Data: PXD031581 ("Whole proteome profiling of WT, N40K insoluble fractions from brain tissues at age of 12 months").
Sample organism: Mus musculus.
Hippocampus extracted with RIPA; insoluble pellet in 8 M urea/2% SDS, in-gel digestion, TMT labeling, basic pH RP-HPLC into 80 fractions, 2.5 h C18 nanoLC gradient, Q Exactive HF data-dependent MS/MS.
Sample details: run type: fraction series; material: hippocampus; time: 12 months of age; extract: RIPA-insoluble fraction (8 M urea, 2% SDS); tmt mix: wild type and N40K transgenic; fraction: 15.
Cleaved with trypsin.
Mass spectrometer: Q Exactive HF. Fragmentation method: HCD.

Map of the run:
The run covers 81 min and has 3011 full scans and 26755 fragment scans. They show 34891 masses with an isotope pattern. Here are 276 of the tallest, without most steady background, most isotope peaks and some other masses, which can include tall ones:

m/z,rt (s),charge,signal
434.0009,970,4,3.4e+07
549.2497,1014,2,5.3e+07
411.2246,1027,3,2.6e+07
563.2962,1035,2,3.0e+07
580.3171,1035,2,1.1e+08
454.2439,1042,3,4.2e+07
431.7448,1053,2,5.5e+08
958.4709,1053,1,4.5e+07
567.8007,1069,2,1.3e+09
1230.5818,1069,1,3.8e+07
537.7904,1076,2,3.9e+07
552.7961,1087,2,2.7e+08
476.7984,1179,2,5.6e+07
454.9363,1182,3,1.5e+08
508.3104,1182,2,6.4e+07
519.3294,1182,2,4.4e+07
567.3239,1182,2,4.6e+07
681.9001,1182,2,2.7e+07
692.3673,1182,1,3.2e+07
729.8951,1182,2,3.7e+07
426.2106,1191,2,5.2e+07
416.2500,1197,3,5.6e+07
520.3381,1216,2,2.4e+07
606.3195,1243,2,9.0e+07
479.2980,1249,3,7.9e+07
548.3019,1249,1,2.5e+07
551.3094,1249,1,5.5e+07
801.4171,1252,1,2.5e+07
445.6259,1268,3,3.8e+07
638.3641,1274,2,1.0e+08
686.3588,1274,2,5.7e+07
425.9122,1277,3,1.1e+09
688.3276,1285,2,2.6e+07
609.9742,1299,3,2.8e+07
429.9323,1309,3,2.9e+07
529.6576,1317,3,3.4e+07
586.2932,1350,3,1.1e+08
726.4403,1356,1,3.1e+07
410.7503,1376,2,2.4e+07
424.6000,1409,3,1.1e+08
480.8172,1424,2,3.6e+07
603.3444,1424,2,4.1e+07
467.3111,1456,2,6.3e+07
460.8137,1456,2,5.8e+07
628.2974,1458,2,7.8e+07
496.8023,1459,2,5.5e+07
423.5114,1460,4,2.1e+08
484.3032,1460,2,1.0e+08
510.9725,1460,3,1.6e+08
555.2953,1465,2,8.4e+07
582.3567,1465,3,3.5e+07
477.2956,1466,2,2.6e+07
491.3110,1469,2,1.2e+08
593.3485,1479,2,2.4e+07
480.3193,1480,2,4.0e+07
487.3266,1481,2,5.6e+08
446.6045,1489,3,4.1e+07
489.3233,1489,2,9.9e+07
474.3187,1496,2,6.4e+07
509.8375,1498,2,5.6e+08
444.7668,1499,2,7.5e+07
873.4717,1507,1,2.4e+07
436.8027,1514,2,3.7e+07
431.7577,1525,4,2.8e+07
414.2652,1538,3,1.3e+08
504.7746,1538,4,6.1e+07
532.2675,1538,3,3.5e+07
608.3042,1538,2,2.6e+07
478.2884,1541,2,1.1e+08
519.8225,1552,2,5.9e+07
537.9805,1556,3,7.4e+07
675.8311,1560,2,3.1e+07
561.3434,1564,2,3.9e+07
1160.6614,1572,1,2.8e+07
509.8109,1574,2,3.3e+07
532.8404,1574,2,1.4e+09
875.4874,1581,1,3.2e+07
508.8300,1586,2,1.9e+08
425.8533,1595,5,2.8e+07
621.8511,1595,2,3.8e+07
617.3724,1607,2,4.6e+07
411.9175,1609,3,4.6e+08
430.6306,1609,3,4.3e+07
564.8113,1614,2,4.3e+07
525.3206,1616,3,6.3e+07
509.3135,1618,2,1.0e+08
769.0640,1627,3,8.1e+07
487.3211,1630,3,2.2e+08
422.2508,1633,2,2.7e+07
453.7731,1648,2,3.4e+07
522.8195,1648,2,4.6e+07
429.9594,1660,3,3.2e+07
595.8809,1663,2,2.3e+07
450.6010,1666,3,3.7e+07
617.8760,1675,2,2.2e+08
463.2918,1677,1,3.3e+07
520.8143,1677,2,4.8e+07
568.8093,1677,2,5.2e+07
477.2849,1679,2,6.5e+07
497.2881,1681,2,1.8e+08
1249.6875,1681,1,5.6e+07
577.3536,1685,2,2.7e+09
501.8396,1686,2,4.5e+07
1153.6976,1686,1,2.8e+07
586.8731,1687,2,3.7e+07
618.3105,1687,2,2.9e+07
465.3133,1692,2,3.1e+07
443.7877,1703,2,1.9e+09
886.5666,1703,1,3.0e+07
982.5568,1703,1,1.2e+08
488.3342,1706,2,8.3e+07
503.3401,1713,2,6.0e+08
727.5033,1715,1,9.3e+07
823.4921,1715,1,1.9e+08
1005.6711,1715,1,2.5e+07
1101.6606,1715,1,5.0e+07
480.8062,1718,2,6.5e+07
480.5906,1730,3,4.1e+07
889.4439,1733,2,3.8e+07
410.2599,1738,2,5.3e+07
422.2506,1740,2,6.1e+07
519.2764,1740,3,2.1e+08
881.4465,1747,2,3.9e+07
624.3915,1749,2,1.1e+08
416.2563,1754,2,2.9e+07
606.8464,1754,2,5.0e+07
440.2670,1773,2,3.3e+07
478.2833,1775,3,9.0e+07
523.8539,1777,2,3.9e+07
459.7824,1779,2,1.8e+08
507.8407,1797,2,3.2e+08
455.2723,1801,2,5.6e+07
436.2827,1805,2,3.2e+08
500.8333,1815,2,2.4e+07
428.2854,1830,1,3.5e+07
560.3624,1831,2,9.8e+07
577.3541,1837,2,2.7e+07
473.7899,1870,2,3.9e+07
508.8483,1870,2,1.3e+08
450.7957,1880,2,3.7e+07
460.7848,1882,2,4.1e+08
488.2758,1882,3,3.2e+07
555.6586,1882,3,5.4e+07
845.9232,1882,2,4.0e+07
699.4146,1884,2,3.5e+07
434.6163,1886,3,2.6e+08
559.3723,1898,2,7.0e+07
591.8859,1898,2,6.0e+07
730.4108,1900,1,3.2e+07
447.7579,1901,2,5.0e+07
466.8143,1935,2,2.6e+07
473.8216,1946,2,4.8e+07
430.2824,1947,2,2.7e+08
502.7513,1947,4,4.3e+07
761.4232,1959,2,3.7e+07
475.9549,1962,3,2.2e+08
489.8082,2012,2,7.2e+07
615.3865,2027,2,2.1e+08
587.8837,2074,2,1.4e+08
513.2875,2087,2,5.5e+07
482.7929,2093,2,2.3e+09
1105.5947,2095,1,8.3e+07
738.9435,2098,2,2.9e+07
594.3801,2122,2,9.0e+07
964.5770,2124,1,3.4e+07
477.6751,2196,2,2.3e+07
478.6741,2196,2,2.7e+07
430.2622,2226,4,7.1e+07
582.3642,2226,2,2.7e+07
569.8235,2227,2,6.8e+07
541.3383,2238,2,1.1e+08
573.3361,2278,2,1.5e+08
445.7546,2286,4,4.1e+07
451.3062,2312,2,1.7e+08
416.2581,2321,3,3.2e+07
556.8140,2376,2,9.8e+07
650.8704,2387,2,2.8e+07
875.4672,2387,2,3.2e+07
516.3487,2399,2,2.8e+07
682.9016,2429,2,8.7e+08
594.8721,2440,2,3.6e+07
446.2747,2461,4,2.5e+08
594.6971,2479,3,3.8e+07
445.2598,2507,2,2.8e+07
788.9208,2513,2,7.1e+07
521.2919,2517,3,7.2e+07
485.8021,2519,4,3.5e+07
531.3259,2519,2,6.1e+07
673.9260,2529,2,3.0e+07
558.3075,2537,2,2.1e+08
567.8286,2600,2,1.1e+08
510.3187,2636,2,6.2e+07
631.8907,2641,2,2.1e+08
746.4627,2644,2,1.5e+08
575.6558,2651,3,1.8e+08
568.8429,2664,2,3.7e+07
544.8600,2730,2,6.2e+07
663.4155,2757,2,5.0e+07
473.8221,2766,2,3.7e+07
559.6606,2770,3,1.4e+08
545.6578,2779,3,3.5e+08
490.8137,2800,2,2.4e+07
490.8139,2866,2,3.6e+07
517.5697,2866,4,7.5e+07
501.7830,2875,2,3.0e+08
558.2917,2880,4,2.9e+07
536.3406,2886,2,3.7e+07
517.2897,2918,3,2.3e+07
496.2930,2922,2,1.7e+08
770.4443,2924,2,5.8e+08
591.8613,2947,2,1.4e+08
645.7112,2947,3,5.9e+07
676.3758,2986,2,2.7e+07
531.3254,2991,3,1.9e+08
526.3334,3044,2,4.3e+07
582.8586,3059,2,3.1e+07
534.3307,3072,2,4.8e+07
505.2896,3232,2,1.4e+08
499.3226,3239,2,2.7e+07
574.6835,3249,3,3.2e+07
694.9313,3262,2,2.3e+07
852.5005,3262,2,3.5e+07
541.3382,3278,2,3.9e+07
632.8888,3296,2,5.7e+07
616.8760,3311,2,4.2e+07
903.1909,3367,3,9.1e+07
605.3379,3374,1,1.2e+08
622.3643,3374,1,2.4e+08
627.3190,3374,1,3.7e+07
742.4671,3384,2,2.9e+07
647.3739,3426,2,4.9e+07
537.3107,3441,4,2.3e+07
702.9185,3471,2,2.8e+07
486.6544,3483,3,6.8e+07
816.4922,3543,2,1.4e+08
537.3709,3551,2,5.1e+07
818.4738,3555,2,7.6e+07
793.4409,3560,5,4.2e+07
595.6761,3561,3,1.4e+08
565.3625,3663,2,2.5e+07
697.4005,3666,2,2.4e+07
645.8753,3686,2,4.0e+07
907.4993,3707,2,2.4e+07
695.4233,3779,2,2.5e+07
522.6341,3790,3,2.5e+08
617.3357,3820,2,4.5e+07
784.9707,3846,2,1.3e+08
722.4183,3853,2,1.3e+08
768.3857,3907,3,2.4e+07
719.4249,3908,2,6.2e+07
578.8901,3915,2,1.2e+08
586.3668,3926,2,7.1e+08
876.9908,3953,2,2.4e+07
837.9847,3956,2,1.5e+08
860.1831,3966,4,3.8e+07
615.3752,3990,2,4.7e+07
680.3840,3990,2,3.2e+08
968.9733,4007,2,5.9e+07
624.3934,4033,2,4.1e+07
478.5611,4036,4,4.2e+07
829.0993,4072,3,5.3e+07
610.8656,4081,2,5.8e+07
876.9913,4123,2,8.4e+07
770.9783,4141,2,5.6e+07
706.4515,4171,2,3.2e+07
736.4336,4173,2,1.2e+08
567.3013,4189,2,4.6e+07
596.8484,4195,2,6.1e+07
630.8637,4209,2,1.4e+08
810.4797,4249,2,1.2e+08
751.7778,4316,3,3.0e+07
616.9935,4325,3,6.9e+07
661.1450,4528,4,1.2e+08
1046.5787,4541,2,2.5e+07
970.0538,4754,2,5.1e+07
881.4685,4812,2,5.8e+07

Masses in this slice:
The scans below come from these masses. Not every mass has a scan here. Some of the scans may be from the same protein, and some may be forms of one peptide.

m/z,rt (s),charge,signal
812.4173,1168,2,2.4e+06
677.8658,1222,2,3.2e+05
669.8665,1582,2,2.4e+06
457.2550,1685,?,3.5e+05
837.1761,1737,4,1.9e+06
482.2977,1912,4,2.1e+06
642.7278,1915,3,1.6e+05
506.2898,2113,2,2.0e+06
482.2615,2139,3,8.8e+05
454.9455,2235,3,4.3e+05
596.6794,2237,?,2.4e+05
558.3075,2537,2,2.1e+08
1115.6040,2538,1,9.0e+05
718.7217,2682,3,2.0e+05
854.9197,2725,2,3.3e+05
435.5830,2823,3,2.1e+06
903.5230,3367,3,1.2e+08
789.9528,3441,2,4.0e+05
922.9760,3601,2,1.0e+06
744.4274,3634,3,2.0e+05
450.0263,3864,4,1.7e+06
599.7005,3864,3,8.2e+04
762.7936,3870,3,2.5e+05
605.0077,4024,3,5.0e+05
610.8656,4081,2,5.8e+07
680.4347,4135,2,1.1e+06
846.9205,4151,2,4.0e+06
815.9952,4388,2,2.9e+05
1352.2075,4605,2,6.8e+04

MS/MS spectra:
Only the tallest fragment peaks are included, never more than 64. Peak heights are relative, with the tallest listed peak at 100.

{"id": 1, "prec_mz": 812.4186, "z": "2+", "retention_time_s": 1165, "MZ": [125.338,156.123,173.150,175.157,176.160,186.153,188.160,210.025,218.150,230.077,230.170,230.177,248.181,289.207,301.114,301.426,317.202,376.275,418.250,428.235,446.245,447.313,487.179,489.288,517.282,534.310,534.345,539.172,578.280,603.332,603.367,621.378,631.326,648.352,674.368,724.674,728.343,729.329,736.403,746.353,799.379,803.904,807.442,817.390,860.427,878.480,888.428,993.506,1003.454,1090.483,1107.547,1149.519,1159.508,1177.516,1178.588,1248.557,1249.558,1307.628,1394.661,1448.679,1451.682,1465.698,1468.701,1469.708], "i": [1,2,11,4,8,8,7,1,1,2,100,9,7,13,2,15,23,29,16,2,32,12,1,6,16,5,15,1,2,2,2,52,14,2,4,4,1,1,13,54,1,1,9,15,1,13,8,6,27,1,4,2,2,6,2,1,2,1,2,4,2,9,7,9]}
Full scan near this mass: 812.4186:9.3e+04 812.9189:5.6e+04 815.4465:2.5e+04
Possible sequences:
#1 [TMT6plex]-SEANDAADSSAK[TMT6plex] [0.99]
Source protein: Protein CASC3 (Casc3, Q8K3W3)
Peak annotations: 230.077 is int(ND), 230.170 is intact tag, 289.207 is a1, 301.114 is int(AND), 317.202 is b1, 376.275 is y1, 418.250 is a2, 428.235 is b2-H2O, 446.245 is b2, 447.313 is y2, 489.288 is a3, 517.282 is b3, 534.345 is y3, 603.332 is a4, 603.367 is y4-H2O, 621.378 is y4, 631.326 is b4, 728.343 is b5-H2O, 729.329 is b5-NH3, 736.403 is y5, 746.353 is b5, 799.379 is b6-H2O, 803.904 is parent-NH3 2+, 807.442 is y6, 817.390 is b6, 860.427 is a7, 878.480 is y7, 888.428 is b7, 993.506 is y8, 1003.454 is b8, 1090.483 is b9, 1107.547 is y9, 1149.519 is a10, 1159.508 is b10-H2O, 1177.516 is b10, 1178.588 is y10, 1248.557 is b11, 1249.558 is b11 13C, 1307.628 is y11

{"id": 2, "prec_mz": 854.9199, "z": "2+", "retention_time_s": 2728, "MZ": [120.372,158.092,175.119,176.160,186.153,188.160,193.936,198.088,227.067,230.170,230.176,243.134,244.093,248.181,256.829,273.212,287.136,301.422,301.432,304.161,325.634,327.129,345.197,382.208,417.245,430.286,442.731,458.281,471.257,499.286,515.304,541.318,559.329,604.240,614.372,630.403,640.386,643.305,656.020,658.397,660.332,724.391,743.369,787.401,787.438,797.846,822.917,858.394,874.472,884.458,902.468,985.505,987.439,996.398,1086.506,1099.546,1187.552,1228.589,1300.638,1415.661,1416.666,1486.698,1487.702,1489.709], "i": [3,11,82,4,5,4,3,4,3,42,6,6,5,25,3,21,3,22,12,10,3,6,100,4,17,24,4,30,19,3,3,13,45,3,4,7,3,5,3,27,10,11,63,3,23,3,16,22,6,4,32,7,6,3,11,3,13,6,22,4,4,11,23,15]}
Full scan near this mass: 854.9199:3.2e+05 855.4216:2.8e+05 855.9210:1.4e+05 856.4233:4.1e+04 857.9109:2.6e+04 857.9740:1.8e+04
Possible sequences:
#1 [TMT6plex]-DITVEDM[Oxidation]NELER [0.99]
Source protein: Cyclin-Y (Ccny, Q8BGU5)
Peak annotations: 158.092 is y1-NH3, 175.119 is y1, 230.170 is intact tag, 243.134 is int(EL), 244.093 is int(NE), 287.136 is y2-NH3, 304.161 is y2, 345.197 is b1, 417.245 is y3, 430.286 is a2, 458.281 is b2, 541.318 is b3-H2O, 559.329 is b3, 630.403 is a4, 640.386 is b4-H2O, 643.305 is y5-NH3, 658.397 is b4, 660.332 is y5, 743.369 is y6-CH4SO, 787.438 is b5, 822.917 is parent-CH4SO 2+, 858.394 is y7-CH4SO, 874.472 is a6, 884.458 is b6-H2O, 902.468 is b6, 985.505 is b7-CH4SO, 987.439 is y8-CH4SO, 1086.506 is y9-CH4SO, 1099.546 is b8-CH4SO, 1187.552 is y10-CH4SO, 1228.589 is b9-CH4SO, 1300.638 is y11-CH4SO

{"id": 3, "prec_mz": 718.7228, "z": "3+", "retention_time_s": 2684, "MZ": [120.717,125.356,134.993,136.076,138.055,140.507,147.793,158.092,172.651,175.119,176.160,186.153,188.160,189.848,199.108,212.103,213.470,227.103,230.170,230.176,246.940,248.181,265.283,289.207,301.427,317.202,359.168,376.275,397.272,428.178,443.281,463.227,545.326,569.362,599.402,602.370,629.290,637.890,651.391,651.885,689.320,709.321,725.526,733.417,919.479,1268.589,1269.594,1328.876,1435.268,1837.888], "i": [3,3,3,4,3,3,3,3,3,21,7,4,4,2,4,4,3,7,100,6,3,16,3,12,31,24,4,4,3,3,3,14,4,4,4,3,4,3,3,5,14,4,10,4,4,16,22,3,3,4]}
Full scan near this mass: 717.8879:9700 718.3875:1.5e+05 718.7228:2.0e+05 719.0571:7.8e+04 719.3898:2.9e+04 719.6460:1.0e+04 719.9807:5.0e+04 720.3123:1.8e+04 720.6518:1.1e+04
Possible sequences:
#1 [TMT6plex]-SPNK[TMT6plex]PTFAYPESNSR at M+1 [0.80]
Source protein: Centrosomal protein of 57 kDa (Cep57, Q8CEE0), if the peptide is right
Peak annotations: 136.076 is imm(Y), 158.092 is y1-NH3, 175.119 is y1, 230.170 is intact tag, 289.207 is a1, 317.202 is b1, 359.168 is y3-NH3, 428.178 is int(PESN), 443.281 is b4 2+, 463.227 is y4, 569.362 is int(PNK[TMT6plex]), 651.391 is b8 2+, 689.320 is y6, 1268.589 is y11, 1269.594 is y11 13C

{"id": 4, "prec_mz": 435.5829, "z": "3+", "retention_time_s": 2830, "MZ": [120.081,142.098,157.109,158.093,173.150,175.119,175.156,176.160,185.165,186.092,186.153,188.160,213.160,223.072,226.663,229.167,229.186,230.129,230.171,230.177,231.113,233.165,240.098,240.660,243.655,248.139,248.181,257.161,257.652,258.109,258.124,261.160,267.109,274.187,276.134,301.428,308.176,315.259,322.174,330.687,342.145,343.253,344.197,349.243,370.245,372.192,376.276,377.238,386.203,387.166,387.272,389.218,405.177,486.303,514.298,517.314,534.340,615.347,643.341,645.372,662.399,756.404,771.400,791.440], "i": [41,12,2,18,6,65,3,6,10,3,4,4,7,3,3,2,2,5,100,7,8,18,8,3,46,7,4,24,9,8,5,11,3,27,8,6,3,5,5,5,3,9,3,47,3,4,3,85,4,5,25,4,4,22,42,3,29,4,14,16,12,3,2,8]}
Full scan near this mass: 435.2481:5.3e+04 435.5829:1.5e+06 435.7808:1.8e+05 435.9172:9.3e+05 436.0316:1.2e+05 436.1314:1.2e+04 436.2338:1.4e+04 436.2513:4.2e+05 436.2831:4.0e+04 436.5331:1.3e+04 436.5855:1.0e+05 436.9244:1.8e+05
Possible sequences:
#1 [TMT6plex]-FHEQFIVR [0.99]
Source protein: Fragile X messenger ribonucleoprotein 1 (Fmr1, P35922)
Peak annotations: 120.081 is imm(F), 157.109 is y1-H2O, 158.093 is y1-NH3, 175.119 is y1, 185.165 is int(IV-CO), 213.160 is int(IV), 230.171 is intact tag, 233.165 is int(FI-CO), 240.098 is int(EQ-H2O), 248.139 is int(QF-CO), 257.161 is y2-NH3, 257.652 is b2 2+, 258.109 is int(EQ), 261.160 is int(FI), 267.109 is int(HE), 274.187 is y2, 276.134 is int(QF), 322.174 is b3 2+, 349.243 is a1, 370.245 is y3-NH3, 377.238 is b1, 386.203 is b4 2+, 387.166 is int(EQF-H2O), 387.272 is y3, 389.218 is int(QFI), 405.177 is int(EQF), 486.303 is a2, 514.298 is b2, 517.314 is y4-NH3, 534.340 is y4, 615.347 is a3, 643.341 is b3, 645.372 is y5-NH3, 662.399 is y5, 771.400 is b4, 791.440 is y6

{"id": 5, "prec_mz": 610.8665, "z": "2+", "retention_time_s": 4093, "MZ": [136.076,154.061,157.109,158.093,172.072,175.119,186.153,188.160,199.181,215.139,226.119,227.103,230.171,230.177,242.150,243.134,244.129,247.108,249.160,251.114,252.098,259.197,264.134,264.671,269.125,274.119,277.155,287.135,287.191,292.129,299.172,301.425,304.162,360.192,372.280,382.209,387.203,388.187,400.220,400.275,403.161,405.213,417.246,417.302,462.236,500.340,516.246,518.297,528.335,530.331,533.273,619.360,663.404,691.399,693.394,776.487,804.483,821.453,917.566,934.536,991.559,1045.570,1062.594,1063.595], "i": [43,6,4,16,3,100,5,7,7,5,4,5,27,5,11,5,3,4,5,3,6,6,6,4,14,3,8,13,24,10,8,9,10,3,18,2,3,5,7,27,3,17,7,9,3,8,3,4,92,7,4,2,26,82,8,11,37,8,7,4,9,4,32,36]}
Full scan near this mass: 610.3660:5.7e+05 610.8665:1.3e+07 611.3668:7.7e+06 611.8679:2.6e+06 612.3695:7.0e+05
Possible sequences:
#1 [TMT6plex]-GIQYLIER [0.99]
Source protein: IQ motif and SEC7 domain-containing protein 2 (Iqsec2, Q5DU25) (or a close relative)
Peak annotations: 136.076 is imm(Y), 157.109 is y1-H2O, 158.093 is y1-NH3, 175.119 is y1, 215.139 is int(IE-CO), 230.171 is intact tag, 242.150 is int(IQ), 243.134 is int(IE), 249.160 is int(YL-CO), 259.197 is a1, 264.134 is int(QY-CO), 277.155 is int(YL), 287.135 is y2-NH3, 287.191 is b1, 292.129 is int(QY), 304.162 is y2, 372.280 is a2, 400.220 is y3-NH3, 400.275 is b2, 405.213 is int(IQY), 417.246 is y3, 500.340 is a3, 518.297 is int(IQYL), 528.335 is b3, 530.331 is y4, 663.404 is a4, 691.399 is b4, 693.394 is y5, 776.487 is a5, 804.483 is b5, 821.453 is y6, 917.566 is b6, 934.536 is y7

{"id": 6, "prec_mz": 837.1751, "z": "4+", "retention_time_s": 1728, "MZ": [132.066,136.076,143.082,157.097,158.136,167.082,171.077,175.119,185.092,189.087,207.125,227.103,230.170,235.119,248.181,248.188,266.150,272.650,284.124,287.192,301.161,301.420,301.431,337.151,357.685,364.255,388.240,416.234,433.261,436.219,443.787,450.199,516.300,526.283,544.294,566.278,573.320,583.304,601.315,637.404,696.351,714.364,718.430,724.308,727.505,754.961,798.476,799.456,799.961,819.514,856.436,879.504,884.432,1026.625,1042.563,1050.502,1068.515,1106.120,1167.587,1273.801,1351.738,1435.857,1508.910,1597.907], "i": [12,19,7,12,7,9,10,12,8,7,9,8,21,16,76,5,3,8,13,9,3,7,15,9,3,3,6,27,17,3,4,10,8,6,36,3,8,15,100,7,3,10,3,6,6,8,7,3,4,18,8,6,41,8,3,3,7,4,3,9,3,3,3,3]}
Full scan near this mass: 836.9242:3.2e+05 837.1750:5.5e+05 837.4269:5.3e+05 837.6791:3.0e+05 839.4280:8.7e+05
Possible sequences: unidentified

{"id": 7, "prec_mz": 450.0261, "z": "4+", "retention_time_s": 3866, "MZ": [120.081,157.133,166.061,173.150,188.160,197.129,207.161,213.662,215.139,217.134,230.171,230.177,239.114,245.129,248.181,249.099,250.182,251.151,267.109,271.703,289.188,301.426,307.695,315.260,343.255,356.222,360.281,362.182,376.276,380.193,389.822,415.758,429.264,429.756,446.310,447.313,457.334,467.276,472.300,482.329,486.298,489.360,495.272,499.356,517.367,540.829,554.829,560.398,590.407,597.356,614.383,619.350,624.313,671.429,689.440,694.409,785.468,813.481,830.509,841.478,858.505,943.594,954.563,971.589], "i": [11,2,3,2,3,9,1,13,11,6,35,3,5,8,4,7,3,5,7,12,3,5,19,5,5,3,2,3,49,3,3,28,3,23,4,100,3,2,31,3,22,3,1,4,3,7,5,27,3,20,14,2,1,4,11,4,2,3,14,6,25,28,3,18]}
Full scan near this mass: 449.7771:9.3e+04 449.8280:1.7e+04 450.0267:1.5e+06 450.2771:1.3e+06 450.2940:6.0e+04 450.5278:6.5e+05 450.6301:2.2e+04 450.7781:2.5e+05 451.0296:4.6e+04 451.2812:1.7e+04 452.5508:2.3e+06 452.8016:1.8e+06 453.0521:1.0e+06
Possible sequences:
#1 [TMT6plex]-IRDPFIHEIAK[TMT6plex] [0.99]
Source protein: G-protein coupled receptor-associated sorting protein 2 (Gprasp2, Q8BUY8)
Peak annotations: 120.081 is imm(F), 217.134 is int(PF-CO), 230.171 is intact tag, 239.114 is int(HE-CO), 245.129 is int(PF), 249.099 is int(HE-H2O), 250.182 is b2 2+, 251.151 is int(IH), 267.109 is int(HE), 307.695 is b3 2+, 315.260 is a1, 343.255 is b1, 356.222 is b4 2+, 362.182 is int(IHE-H2O), 376.276 is y1, 380.193 is int(IHE), 429.756 is b5 2+, 447.313 is y2, 482.329 is b2-NH3, 486.298 is b6 2+, 495.272 is int(PFIH), 499.356 is b2, 554.829 is b7 2+, 560.398 is y3, 597.356 is b3-NH3, 614.383 is b3, 619.350 is b8 2+, 624.313 is int(PFIHE), 671.429 is y4-H2O, 689.440 is y4, 694.409 is b4-NH3, 830.509 is a5, 841.478 is b5-NH3, 858.505 is b5, 943.594 is a6, 954.563 is b6-NH3, 971.589 is b6

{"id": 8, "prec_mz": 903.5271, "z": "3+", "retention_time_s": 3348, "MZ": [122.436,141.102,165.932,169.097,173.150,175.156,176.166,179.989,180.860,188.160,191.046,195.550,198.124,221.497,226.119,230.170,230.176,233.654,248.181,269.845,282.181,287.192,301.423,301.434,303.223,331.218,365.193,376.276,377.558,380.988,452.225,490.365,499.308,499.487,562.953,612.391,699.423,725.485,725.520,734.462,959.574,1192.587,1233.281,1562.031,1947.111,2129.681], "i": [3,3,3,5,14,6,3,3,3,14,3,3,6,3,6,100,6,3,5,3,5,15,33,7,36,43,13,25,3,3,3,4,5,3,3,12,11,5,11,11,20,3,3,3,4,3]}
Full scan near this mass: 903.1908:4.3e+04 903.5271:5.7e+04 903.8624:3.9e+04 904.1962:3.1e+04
Possible sequences: no peptide assigned

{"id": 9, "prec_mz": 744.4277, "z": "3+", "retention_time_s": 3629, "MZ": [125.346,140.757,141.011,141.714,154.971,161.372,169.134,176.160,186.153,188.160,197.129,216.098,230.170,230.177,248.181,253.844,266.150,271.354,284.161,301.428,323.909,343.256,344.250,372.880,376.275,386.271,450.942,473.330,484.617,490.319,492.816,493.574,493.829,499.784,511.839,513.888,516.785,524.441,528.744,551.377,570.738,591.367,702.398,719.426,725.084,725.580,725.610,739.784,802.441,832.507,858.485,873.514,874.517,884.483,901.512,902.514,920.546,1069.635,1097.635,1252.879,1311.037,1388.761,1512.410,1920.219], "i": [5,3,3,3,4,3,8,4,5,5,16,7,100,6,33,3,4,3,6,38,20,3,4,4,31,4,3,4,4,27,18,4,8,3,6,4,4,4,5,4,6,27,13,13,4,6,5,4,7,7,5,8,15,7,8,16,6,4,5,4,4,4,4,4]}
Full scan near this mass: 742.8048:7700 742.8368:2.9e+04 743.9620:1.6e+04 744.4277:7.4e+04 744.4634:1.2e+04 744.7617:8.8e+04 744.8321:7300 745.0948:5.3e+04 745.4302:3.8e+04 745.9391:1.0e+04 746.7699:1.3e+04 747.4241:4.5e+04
Possible sequences:
#1 [TMT6plex]-RWETVPVSQSLQTNK[TMT6plex] [0.99]
Source protein: Vacuolar protein-sorting-associated protein 36 (Vps36, Q91XD6)
Peak annotations: 230.170 is intact tag, 266.150 is int(PVS-H2O), 284.161 is int(PVS), 376.275 is y1, 386.271 is b1, 490.319 is y2, 499.784 is b6 2+, 591.367 is y3, 702.398 is y4-NH3, 719.426 is y4, 802.441 is b4, 832.507 is y5, 873.514 is a5, 884.483 is b5-NH3, 901.512 is b5, 902.514 is y6-NH3, 1069.635 is a7, 1097.635 is b7

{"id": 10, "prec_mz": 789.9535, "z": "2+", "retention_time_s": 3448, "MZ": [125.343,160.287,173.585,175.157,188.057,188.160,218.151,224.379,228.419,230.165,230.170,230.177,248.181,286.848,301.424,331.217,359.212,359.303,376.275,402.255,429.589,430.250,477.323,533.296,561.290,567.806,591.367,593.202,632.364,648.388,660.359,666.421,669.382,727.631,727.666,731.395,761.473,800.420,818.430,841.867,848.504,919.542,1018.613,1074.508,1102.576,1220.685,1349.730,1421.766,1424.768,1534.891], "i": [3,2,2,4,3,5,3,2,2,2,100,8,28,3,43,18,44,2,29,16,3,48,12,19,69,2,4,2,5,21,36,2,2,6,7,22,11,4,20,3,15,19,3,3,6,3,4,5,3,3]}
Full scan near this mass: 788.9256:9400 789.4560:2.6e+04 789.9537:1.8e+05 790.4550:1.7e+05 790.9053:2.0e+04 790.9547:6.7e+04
Possible sequences:
#1 [TMT6plex]-EAMVASLGNTK[TMT6plex] [0.99]
Source protein: Adenylate kinase isoenzyme 5 (Ak5, Q920P5)
Peak annotations: 230.170 is intact tag, 331.217 is a1, 359.212 is b1, 376.275 is y1, 402.255 is a2, 430.250 is b2, 477.323 is y2, 533.296 is a3, 561.290 is b3, 591.367 is y3, 632.364 is a4, 648.388 is y4, 660.359 is b4, 731.395 is b5, 761.473 is y5, 800.420 is b6-H2O, 818.430 is b6, 848.504 is y6, 919.542 is y7, 1018.613 is y8, 1102.576 is b9, 1220.685 is y10

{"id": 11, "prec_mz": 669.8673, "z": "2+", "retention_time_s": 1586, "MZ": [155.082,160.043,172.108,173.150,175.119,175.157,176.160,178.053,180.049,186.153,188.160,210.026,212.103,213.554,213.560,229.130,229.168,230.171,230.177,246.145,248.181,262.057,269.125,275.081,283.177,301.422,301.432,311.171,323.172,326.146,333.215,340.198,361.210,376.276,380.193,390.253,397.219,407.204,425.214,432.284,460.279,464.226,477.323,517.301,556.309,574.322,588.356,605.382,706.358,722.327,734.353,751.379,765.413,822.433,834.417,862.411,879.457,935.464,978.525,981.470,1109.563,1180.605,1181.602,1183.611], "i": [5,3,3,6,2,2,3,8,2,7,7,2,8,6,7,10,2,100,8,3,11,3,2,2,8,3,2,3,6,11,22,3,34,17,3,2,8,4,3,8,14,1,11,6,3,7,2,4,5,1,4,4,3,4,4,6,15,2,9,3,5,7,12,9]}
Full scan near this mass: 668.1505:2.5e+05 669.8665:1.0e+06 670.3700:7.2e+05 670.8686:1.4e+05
Possible sequences:
#1 [TMT6plex]-MVGGC[Carbamidomethyl]QTK[TMT6plex] [0.99]
Source protein: Leucine-rich repeat-containing protein 47 (Lrrc47, Q505F5)
Peak annotations: 230.171 is intact tag, 275.081 is int(GGC[Carbamidomethyl]), 333.215 is a1, 361.210 is b1, 376.276 is y1, 432.284 is a2, 460.279 is b2, 477.323 is y2, 517.301 is b3, 556.309 is b4-H2O, 574.322 is b4, 588.356 is y3-NH3, 605.382 is y3, 706.358 is a5, 734.353 is b5, 765.413 is y4, 822.433 is y5, 834.417 is a6, 862.411 is b6, 879.457 is y6, 978.525 is y7

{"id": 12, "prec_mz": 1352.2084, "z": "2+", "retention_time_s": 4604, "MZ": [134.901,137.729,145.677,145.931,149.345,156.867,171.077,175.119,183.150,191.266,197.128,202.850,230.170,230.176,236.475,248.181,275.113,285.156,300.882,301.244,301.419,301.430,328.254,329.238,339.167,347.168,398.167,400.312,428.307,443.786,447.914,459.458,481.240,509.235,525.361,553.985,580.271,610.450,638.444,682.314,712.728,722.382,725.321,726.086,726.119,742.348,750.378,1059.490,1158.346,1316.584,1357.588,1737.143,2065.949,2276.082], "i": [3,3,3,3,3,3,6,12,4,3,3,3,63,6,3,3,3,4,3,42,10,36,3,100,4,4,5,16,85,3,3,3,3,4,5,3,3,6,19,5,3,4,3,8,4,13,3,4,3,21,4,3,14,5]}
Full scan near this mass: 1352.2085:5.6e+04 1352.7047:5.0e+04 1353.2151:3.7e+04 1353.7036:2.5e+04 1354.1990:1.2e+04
Possible sequences:
#1 [TMT6plex]-VVPLP[Oxidation]GPP[Oxidation]GAAGLP[Oxidation]GSP[Oxidation]GFP[Oxidation]GPQGDR [0.30]
Source protein: Collagen alpha-1(IV) chain (Col4a1, P02463), if the peptide is right
Peak annotations: 171.077 is int(P[Oxidation]G), 175.119 is y1, 197.128 is int(VP), 230.170 is intact tag, 301.244 is a1, 329.238 is b1, 339.167 is int(PP[Oxidation]GA), 347.168 is y3, 398.167 is int(PQGD), 400.312 is a2, 428.307 is b2, 509.235 is int(P[Oxidation]GPP[Oxidation]GA), 525.361 is b3, 610.450 is a4, 638.444 is b4, 725.321 is y7-NH3, 742.348 is y7, 1059.490 is y10, 1316.584 is y13, 2065.949 is y22, 2276.082 is y24

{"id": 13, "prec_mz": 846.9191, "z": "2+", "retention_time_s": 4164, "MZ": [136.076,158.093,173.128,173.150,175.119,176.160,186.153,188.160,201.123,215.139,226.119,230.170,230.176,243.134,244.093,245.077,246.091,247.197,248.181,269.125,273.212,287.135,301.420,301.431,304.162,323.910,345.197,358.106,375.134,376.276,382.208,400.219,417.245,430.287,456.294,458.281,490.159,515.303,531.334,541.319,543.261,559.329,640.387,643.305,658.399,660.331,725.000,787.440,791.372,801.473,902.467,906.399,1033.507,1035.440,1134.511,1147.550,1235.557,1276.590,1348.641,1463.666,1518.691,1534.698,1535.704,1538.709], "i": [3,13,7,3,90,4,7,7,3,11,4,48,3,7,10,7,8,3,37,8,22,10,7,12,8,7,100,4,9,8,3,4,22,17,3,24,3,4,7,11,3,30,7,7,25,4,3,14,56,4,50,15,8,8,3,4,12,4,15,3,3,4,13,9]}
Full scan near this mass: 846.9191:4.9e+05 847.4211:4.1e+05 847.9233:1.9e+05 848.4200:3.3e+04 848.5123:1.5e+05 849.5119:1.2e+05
Against scan 2, this peptide measures about 16.00 Da lighter. The peaks in common include that scan's b3, b4, b5, b6, y1, y2, y3 and y5.
Possible sequences:
#1 [TMT6plex]-DITVEDMNELER [0.99]
Source protein: Cyclin-Y (Ccny, Q8BGU5)
Peak annotations: 158.093 is y1-NH3, 173.128 is int(TV-CO), 175.119 is y1, 201.123 is int(TV), 215.139 is int(IT), 230.170 is intact tag, 243.134 is int(EL), 244.093 is int(NE), 245.077 is int(ED), 246.091 is int(MN), 287.135 is y2-NH3, 304.162 is y2, 345.197 is b1, 375.134 is int(MNE), 400.219 is y3-NH3, 417.245 is y3, 430.287 is a2, 458.281 is b2, 490.159 is int(EDMN), 531.334 is a3, 541.319 is b3-H2O, 559.329 is b3, 640.387 is b4-H2O, 643.305 is y5-NH3, 658.399 is b4, 660.331 is y5, 787.440 is b5, 791.372 is y6, 902.467 is b6, 906.399 is y7, 1033.507 is b7, 1035.440 is y8, 1134.511 is y9, 1147.550 is b8, 1235.557 is y10, 1276.590 is b9, 1348.641 is y11

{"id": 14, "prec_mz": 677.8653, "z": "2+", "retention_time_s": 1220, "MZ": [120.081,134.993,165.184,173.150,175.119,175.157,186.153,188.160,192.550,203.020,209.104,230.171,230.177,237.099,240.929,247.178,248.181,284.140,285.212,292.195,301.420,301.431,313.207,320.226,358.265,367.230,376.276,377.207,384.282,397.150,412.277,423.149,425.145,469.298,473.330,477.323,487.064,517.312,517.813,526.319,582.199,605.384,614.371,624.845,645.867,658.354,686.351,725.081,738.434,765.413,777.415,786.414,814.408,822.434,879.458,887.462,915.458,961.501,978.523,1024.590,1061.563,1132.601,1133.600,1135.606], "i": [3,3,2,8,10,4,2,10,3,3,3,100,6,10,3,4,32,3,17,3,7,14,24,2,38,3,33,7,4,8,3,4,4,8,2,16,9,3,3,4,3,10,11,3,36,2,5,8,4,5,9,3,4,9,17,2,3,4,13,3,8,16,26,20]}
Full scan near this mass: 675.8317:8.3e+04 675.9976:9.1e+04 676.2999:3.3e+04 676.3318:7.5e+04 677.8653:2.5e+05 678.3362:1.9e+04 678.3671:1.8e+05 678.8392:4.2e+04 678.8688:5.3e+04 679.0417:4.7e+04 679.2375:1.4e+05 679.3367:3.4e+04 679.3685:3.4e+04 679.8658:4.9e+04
Relative to scan 11, the neutral mass is about 16.00 Da heavier. Shared peaks include that scan's y1, y2, y3, y4, y5, y6 and y7. Moved by the same mass: scan 11's b1 to 377.207.
Possible sequences:
#1 [TMT6plex]-M[Oxidation]VGGC[Carbamidomethyl]QTK[TMT6plex] [0.99]
Source protein: Leucine-rich repeat-containing protein 47 (Lrrc47, Q505F5)
Peak annotations: 230.171 is intact tag, 358.265 is y1-H2O, 376.276 is y1, 377.207 is b1, 412.277 is b2-CH4SO, 469.298 is b3-CH4SO, 477.323 is y2, 526.319 is b4-CH4SO, 605.384 is y3, 645.867 is parent-CH4SO 2+, 686.351 is b5-CH4SO, 765.413 is y4, 814.408 is b6-CH4SO, 822.434 is y5, 879.458 is y6, 915.458 is b7-CH4SO, 961.501 is y7-NH3, 978.523 is y7

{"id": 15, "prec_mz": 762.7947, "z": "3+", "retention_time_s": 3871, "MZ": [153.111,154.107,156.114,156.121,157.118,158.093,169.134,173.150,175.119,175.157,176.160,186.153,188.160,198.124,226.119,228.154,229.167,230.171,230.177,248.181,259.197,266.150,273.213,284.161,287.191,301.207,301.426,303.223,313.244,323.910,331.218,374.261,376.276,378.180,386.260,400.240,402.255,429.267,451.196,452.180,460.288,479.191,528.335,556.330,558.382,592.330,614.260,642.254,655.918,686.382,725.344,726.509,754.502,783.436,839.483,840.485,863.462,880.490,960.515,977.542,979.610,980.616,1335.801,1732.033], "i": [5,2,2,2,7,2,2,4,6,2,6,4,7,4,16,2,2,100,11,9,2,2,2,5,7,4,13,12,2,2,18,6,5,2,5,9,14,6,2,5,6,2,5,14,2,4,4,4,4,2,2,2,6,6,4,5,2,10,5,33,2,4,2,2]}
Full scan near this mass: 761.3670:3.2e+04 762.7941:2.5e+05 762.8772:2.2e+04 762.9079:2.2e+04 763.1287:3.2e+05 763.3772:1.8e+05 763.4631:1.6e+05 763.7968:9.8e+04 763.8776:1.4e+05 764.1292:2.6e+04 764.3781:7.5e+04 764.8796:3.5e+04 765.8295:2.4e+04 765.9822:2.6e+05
Possible sequences:
#1 [TMT6plex]-TPQPVSIK[TMT6plex]PPPPEVVSR [0.99]
Source protein: Protein CASC3 (Casc3, Q8K3W3)
Peak annotations: 158.093 is y1-NH3, 175.119 is y1, 230.171 is intact tag, 266.150 is int(PVS-H2O), 284.161 is int(PVS), 303.223 is a1, 331.218 is b1, 460.288 is y4, 528.335 is a3, 556.330 is b3, 558.382 is int(SIK[TMT6plex]), 686.382 is y6, 754.502 is int(PVSIK[TMT6plex]), 783.436 is y7, 839.483 is b6, 863.462 is y8-NH3, 880.490 is y8, 960.515 is y9-NH3, 977.542 is y9

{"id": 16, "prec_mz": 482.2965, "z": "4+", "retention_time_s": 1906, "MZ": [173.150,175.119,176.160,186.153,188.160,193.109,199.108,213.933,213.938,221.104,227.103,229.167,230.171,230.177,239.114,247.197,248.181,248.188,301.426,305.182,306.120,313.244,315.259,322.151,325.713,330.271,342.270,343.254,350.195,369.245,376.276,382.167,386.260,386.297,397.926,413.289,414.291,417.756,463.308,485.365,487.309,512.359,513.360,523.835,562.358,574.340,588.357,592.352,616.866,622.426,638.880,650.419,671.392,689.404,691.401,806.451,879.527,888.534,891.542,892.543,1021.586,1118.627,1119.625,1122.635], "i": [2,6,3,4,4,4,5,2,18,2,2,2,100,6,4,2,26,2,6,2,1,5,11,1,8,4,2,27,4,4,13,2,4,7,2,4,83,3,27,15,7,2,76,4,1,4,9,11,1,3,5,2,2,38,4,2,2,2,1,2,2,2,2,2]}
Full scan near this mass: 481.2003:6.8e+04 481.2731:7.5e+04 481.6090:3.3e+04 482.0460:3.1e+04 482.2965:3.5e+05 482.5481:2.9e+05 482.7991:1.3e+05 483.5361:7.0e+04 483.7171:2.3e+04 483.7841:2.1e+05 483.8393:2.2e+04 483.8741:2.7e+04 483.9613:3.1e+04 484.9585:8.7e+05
Possible sequences:
#1 [TMT6plex]-IAVHTEK[TMT6plex]PESK[TMT6plex] [0.99]
Source protein: Inactive tyrosine-protein kinase PEAK1 (Peak1, Q69Z38)
Peak annotations: 199.108 is int(PE-CO), 221.104 is int(HT-H2O), 227.103 is int(PE), 230.171 is intact tag, 239.114 is int(HT), 315.259 is a1, 325.713 is b4 2+, 343.254 is b1, 376.276 is y1, 386.297 is a2, 414.291 is b2, 463.308 is y2, 485.365 is a3, 487.309 is int(EK[TMT6plex]), 513.360 is b3, 523.835 is y5 2+, 574.340 is y3-H2O, 588.357 is y6 2+, 592.352 is y3, 622.426 is a4, 638.880 is y7 2+, 650.419 is b4, 671.392 is y4-H2O, 689.404 is y4

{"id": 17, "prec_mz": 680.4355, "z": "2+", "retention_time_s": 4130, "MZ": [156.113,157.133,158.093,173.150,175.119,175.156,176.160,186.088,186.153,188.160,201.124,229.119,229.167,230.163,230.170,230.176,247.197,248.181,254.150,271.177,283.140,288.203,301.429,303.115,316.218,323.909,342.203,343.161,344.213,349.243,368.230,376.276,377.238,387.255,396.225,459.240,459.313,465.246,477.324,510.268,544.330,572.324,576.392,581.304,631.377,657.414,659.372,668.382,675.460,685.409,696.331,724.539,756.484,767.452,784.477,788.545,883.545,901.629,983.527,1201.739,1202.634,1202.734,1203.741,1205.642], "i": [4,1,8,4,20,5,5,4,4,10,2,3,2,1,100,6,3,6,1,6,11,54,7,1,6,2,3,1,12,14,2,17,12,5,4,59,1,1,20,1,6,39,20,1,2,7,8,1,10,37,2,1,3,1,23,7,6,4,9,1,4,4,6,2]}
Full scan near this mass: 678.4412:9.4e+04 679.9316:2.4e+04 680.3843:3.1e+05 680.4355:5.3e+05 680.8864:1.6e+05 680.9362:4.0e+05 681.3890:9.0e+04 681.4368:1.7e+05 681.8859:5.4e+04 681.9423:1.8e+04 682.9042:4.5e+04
Possible sequences:
#1 [TMT6plex]-NDLLVVTK[TMT6plex] [0.99]
Source protein: IQ motif and SEC7 domain-containing protein 2 (Iqsec2, Q5DU25) (or a close relative)
Peak annotations: 201.124 is int(VT), 229.119 is int(DL), 230.170 is intact tag, 316.218 is a1, 342.203 is int(DLL), 344.213 is b1, 376.276 is y1, 459.240 is b2, 459.313 is y2-H2O, 477.324 is y2, 544.330 is a3, 572.324 is b3, 576.392 is y3, 657.414 is a4, 668.382 is b4-NH3, 675.460 is y4, 685.409 is b4, 756.484 is a5, 767.452 is b5-NH3, 784.477 is b5, 788.545 is y5, 883.545 is b6, 901.629 is y6

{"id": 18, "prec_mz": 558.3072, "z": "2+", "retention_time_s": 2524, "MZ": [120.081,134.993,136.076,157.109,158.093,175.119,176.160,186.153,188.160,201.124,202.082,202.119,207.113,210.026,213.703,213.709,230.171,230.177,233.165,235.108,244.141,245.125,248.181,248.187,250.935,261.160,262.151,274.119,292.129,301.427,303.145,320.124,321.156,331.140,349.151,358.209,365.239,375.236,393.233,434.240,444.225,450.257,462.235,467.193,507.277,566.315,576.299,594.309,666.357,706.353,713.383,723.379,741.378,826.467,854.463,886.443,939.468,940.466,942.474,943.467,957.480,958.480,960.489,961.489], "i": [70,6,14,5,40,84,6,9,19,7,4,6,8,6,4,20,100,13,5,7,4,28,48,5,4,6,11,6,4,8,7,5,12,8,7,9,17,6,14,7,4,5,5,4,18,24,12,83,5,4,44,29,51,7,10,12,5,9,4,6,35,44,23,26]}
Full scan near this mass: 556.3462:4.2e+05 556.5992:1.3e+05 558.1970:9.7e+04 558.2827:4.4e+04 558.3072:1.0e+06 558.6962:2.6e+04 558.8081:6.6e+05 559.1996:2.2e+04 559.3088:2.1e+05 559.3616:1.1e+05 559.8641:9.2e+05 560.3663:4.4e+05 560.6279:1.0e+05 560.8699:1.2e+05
Possible sequences:
#1 [TMT6plex]-YGGSFLSR [0.99]
Source protein: IQ motif and SEC7 domain-containing protein 2 (Iqsec2, Q5DU25)
Peak annotations: 120.081 is imm(F), 136.076 is imm(Y), 157.109 is y1-H2O, 158.093 is y1-NH3, 175.119 is y1, 201.124 is int(LS), 202.082 is int(GGS), 207.113 is int(SF-CO), 230.171 is intact tag, 233.165 is int(FL-CO), 235.108 is int(SF), 244.141 is y2-H2O, 245.125 is y2-NH3, 261.160 is int(FL), 262.151 is y2, 274.119 is int(GSF-H2O), 292.129 is int(GSF), 349.151 is int(GGSF), 358.209 is y3-NH3, 365.239 is a1, 375.236 is y3, 393.233 is b1, 450.257 is b2, 507.277 is b3, 566.315 is a4, 576.299 is b4-H2O, 594.309 is b4, 666.357 is y6, 706.353 is y7-NH3, 713.383 is a5, 723.379 is y7, 741.378 is b5, 826.467 is a6, 854.463 is b6

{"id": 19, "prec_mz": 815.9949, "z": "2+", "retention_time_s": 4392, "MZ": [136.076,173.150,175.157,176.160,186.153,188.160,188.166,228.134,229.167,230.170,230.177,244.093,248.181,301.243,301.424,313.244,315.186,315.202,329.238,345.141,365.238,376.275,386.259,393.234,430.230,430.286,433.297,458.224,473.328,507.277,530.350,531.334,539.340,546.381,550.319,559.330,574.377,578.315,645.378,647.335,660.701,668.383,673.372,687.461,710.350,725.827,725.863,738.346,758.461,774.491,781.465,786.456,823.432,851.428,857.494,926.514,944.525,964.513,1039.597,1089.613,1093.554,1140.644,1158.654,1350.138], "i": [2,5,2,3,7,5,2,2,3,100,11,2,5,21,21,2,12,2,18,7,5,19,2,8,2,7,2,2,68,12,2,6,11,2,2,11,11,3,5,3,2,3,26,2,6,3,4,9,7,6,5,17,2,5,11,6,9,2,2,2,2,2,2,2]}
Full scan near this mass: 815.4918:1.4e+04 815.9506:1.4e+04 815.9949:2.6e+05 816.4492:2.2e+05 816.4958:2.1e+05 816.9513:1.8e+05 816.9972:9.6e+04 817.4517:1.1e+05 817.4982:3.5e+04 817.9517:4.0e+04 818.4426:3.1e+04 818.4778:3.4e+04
Possible sequences:
#1 [TMT6plex]-VTENLASLTPK[TMT6plex] [0.99]
Source protein: Splicing factor ESS-2 homolog (Ess2, O70279)
Peak annotations: 228.134 is int(NL), 230.170 is intact tag, 244.093 is int(EN), 301.243 is a1, 329.238 is b1, 345.141 is int(TEN), 376.275 is y1, 430.286 is b2, 458.224 is int(TENL), 473.328 is y2, 531.334 is a3, 559.330 is b3, 574.377 is y3, 645.378 is a4, 673.372 is b4, 687.461 is y4, 758.461 is a5, 774.491 is y5, 786.456 is b5, 857.494 is b6, 926.514 is b7-H2O, 944.525 is b7, 1039.597 is b8-H2O, 1140.644 is b9-H2O, 1158.654 is b9
Probable co-eluting peptide: [TMT6plex]-YNAC[Carbamidomethyl]ILEYK[TMT6plex] (2+), giving 507.277 is b2, 539.340 is y2, 578.315 is b3, 668.383 is y3, 738.346 is b4, 781.465 is y4, 851.428 is b5, 964.513 is b6, 1093.554 is b7

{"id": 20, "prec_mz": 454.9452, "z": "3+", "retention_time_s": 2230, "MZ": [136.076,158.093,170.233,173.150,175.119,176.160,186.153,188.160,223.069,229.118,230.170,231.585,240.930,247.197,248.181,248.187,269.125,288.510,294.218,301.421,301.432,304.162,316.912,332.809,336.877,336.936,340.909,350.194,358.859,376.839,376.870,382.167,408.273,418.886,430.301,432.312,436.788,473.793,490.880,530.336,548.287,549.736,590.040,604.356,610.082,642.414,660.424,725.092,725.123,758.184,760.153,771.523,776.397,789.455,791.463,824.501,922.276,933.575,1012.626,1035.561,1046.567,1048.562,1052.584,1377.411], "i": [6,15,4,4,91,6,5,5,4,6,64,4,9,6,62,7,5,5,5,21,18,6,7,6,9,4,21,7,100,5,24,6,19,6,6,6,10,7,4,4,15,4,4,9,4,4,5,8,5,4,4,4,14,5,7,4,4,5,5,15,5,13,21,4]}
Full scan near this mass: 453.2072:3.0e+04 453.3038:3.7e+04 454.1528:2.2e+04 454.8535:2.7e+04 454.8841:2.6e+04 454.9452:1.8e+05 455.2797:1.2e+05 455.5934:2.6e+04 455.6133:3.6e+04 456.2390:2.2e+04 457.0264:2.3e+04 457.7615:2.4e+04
Possible sequences:
#1 [TMT6plex]-K[TMT6plex]VEMLER [0.95]
Source protein: IQ motif and SEC7 domain-containing protein 2 (Iqsec2, Q5DU25)
Peak annotations: 158.093 is y1-NH3, 175.119 is y1, 230.170 is intact tag, 294.218 is b1 2+, 304.162 is y2, 408.273 is b3 2+, 473.793 is b4 2+, 530.336 is b5 2+, 548.287 is y4, 776.397 is y6

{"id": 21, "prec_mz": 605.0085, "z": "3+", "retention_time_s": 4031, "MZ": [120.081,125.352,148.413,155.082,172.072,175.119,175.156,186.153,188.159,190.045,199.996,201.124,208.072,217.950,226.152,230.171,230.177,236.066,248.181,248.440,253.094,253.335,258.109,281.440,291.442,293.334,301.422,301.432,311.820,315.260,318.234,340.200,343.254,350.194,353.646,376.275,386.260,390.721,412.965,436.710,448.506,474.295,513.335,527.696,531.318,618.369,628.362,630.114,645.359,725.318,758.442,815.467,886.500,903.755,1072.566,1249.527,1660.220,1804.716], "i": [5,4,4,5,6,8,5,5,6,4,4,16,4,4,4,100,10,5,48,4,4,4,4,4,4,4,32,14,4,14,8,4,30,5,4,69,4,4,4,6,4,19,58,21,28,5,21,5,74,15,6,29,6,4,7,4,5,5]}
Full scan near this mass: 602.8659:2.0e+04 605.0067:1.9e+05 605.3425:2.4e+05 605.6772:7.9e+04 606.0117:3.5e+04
Possible sequences:
#1 [TMT6plex]-IMGNLGAADIDHK[TMT6plex] [0.99]
Source protein: Splicing factor 3B subunit 1 (Sf3b1, Q99NB9)
Peak annotations: 172.072 is int(GN), 230.171 is intact tag, 253.094 is int(DH), 258.109 is int(AAD), 315.260 is a1, 343.254 is b1, 376.275 is y1, 474.295 is b2, 513.335 is y2, 531.318 is b3, 628.362 is y3, 645.359 is b4, 758.442 is b5, 815.467 is b6, 886.500 is b7, 1072.566 is b9

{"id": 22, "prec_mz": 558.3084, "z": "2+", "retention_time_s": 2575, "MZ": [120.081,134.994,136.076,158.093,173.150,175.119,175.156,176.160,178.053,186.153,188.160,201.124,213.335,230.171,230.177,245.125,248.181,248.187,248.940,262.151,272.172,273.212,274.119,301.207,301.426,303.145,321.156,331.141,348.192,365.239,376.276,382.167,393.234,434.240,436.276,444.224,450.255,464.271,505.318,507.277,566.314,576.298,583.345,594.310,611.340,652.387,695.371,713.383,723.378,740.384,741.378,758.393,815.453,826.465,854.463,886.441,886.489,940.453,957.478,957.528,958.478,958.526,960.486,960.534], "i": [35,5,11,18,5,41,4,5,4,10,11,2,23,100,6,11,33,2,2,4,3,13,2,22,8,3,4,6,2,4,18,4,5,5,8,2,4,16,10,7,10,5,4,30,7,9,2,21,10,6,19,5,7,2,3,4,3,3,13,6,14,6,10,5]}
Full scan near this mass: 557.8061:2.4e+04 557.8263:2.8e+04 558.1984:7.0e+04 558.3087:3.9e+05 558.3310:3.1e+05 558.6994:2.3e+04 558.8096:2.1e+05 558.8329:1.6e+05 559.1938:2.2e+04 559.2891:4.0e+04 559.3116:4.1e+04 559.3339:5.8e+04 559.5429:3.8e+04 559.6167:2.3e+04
The same precursor as scan 18. The peaks in common include that scan's b2, b3, b4, b5, b6, y1, y2 and y7.
Possible sequences:
#1 [TMT6plex]-YGGSFLSR [0.99]
Source protein: IQ motif and SEC7 domain-containing protein 2 (Iqsec2, Q5DU25)
Peak annotations: 120.081 is imm(F), 136.076 is imm(Y), 158.093 is y1-NH3, 175.119 is y1, 230.171 is intact tag, 245.125 is y2-NH3, 262.151 is y2, 348.192 is int(SFL), 365.239 is a1, 393.234 is b1, 450.255 is b2, 507.277 is b3, 566.314 is a4, 576.298 is b4-H2O, 594.310 is b4, 713.383 is a5, 723.378 is y7, 741.378 is b5, 826.465 is a6, 854.463 is b6

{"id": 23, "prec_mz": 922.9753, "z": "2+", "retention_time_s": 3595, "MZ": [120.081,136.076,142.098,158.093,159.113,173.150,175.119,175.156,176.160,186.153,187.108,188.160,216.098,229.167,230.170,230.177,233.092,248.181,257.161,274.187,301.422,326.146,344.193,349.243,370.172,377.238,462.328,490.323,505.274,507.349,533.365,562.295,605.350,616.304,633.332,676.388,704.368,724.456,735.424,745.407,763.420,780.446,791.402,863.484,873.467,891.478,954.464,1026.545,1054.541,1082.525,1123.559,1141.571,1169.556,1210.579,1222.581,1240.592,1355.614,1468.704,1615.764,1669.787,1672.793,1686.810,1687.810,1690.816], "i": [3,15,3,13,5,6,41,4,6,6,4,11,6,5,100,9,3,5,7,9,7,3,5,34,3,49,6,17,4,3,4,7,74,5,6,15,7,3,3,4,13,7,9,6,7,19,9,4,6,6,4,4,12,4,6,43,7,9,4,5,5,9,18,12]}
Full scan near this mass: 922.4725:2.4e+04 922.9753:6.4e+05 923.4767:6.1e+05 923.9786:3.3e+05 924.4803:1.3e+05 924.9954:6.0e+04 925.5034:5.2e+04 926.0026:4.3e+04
Possible sequences:
#1 [TMT6plex]-FLDASQYSAAGGSSVR [0.99]
Source protein: Exocyst complex component 4 (Exoc4, O35382)
Peak annotations: 120.081 is imm(F), 136.076 is imm(Y), 158.093 is y1-NH3, 159.113 is int(SV-CO), 175.119 is y1, 187.108 is int(SV), 216.098 is int(SQ), 230.170 is intact tag, 257.161 is y2-NH3, 274.187 is y2, 344.193 is y3-NH3, 349.243 is a1, 377.238 is b1, 462.328 is a2, 490.323 is b2, 505.274 is y5, 562.295 is y6, 605.350 is b3, 616.304 is y7-NH3, 633.332 is y7, 676.388 is b4, 704.368 is y8, 735.424 is a5, 745.407 is b5-H2O, 763.420 is b5, 791.402 is y9, 863.484 is a6, 873.467 is b6-H2O, 891.478 is b6, 954.464 is y10, 1026.545 is a7, 1054.541 is b7, 1082.525 is y11, 1123.559 is b8-H2O, 1141.571 is b8, 1169.556 is y12, 1222.581 is y13-H2O, 1240.592 is y13, 1355.614 is y14, 1468.704 is y15

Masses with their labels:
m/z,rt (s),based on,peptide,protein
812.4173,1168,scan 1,[TMT6plex]-SEANDAADSSAK[TMT6plex],Casc3
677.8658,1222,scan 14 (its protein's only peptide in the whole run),[TMT6plex]-M[Oxidation]VGGC[Carbamidomethyl]QTK[TMT6plex],Lrrc47 (rests on one peptide)
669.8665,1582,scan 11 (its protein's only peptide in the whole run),[TMT6plex]-MVGGC[Carbamidomethyl]QTK[TMT6plex],Lrrc47 (rests on one peptide)
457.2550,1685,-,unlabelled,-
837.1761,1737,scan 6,unlabelled,-
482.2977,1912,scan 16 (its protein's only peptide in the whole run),[TMT6plex]-IAVHTEK[TMT6plex]PESK[TMT6plex],Peak1 (rests on one peptide)
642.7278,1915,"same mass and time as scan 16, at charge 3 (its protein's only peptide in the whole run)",[TMT6plex]-IAVHTEK[TMT6plex]PESK[TMT6plex],Peak1 (rests on one peptide)
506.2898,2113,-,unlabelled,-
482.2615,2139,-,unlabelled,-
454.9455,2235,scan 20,[TMT6plex]-K[TMT6plex]VEMLER,Iqsec2
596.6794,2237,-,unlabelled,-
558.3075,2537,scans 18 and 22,[TMT6plex]-YGGSFLSR,Iqsec2
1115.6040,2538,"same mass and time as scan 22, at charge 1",[TMT6plex]-YGGSFLSR,Iqsec2
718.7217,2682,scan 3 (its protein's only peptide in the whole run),[TMT6plex]-SPNK[TMT6plex]PTFAYPESNSR at M+1 (uncertain),"Cep57, if the peptide is right (rests on one peptide)"
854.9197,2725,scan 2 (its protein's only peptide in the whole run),[TMT6plex]-DITVEDM[Oxidation]NELER,Ccny (rests on one peptide)
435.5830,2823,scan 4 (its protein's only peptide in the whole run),[TMT6plex]-FHEQFIVR,Fmr1 (rests on one peptide)
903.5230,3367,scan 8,unlabelled,-
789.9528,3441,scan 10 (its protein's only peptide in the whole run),[TMT6plex]-EAMVASLGNTK[TMT6plex],Ak5 (rests on one peptide)
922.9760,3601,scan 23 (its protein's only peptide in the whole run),[TMT6plex]-FLDASQYSAAGGSSVR,Exoc4 (rests on one peptide)
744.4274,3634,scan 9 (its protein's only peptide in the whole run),[TMT6plex]-RWETVPVSQSLQTNK[TMT6plex],Vps36 (rests on one peptide)
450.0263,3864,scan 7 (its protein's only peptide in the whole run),[TMT6plex]-IRDPFIHEIAK[TMT6plex],Gprasp2 (rests on one peptide)
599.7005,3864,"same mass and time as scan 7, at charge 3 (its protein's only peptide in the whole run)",[TMT6plex]-IRDPFIHEIAK[TMT6plex],Gprasp2 (rests on one peptide)
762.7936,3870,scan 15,[TMT6plex]-TPQPVSIK[TMT6plex]PPPPEVVSR,Casc3
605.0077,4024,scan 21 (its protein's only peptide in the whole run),[TMT6plex]-IMGNLGAADIDHK[TMT6plex],Sf3b1 (rests on one peptide)
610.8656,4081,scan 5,[TMT6plex]-GIQYLIER,Iqsec2 (or a close relative)
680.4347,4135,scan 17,[TMT6plex]-NDLLVVTK[TMT6plex],Iqsec2 (or a close relative)
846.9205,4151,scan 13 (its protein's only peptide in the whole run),[TMT6plex]-DITVEDMNELER,Ccny (rests on one peptide)
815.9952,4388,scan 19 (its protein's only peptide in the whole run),[TMT6plex]-VTENLASLTPK[TMT6plex],Ess2 (rests on one peptide)
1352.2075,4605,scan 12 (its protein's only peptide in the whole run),[TMT6plex]-VVPLP[Oxidation]GPP[Oxidation]GAAGLP[Oxidation]GSP[Oxidation]GFP[Oxidation]GPQGDR (only a guess),"Col4a1, if the peptide is right (rests on one peptide)"

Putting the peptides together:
- Scans 1 and 15: 2 peptides of Protein CASC3 (Casc3, Q8K3W3). These scans cover residues 115-126 and 679-695 of its 698 residues.
- Scans 5, 17, 18, 20 and 22: 4 peptides of IQ motif and SEC7 domain-containing protein 2 (Iqsec2, Q5DU25). These scans cover residues 323-329, 331-338, 761-768 and 991-998 of its 1478 residues. 2 of the peptides could also come from a close relative.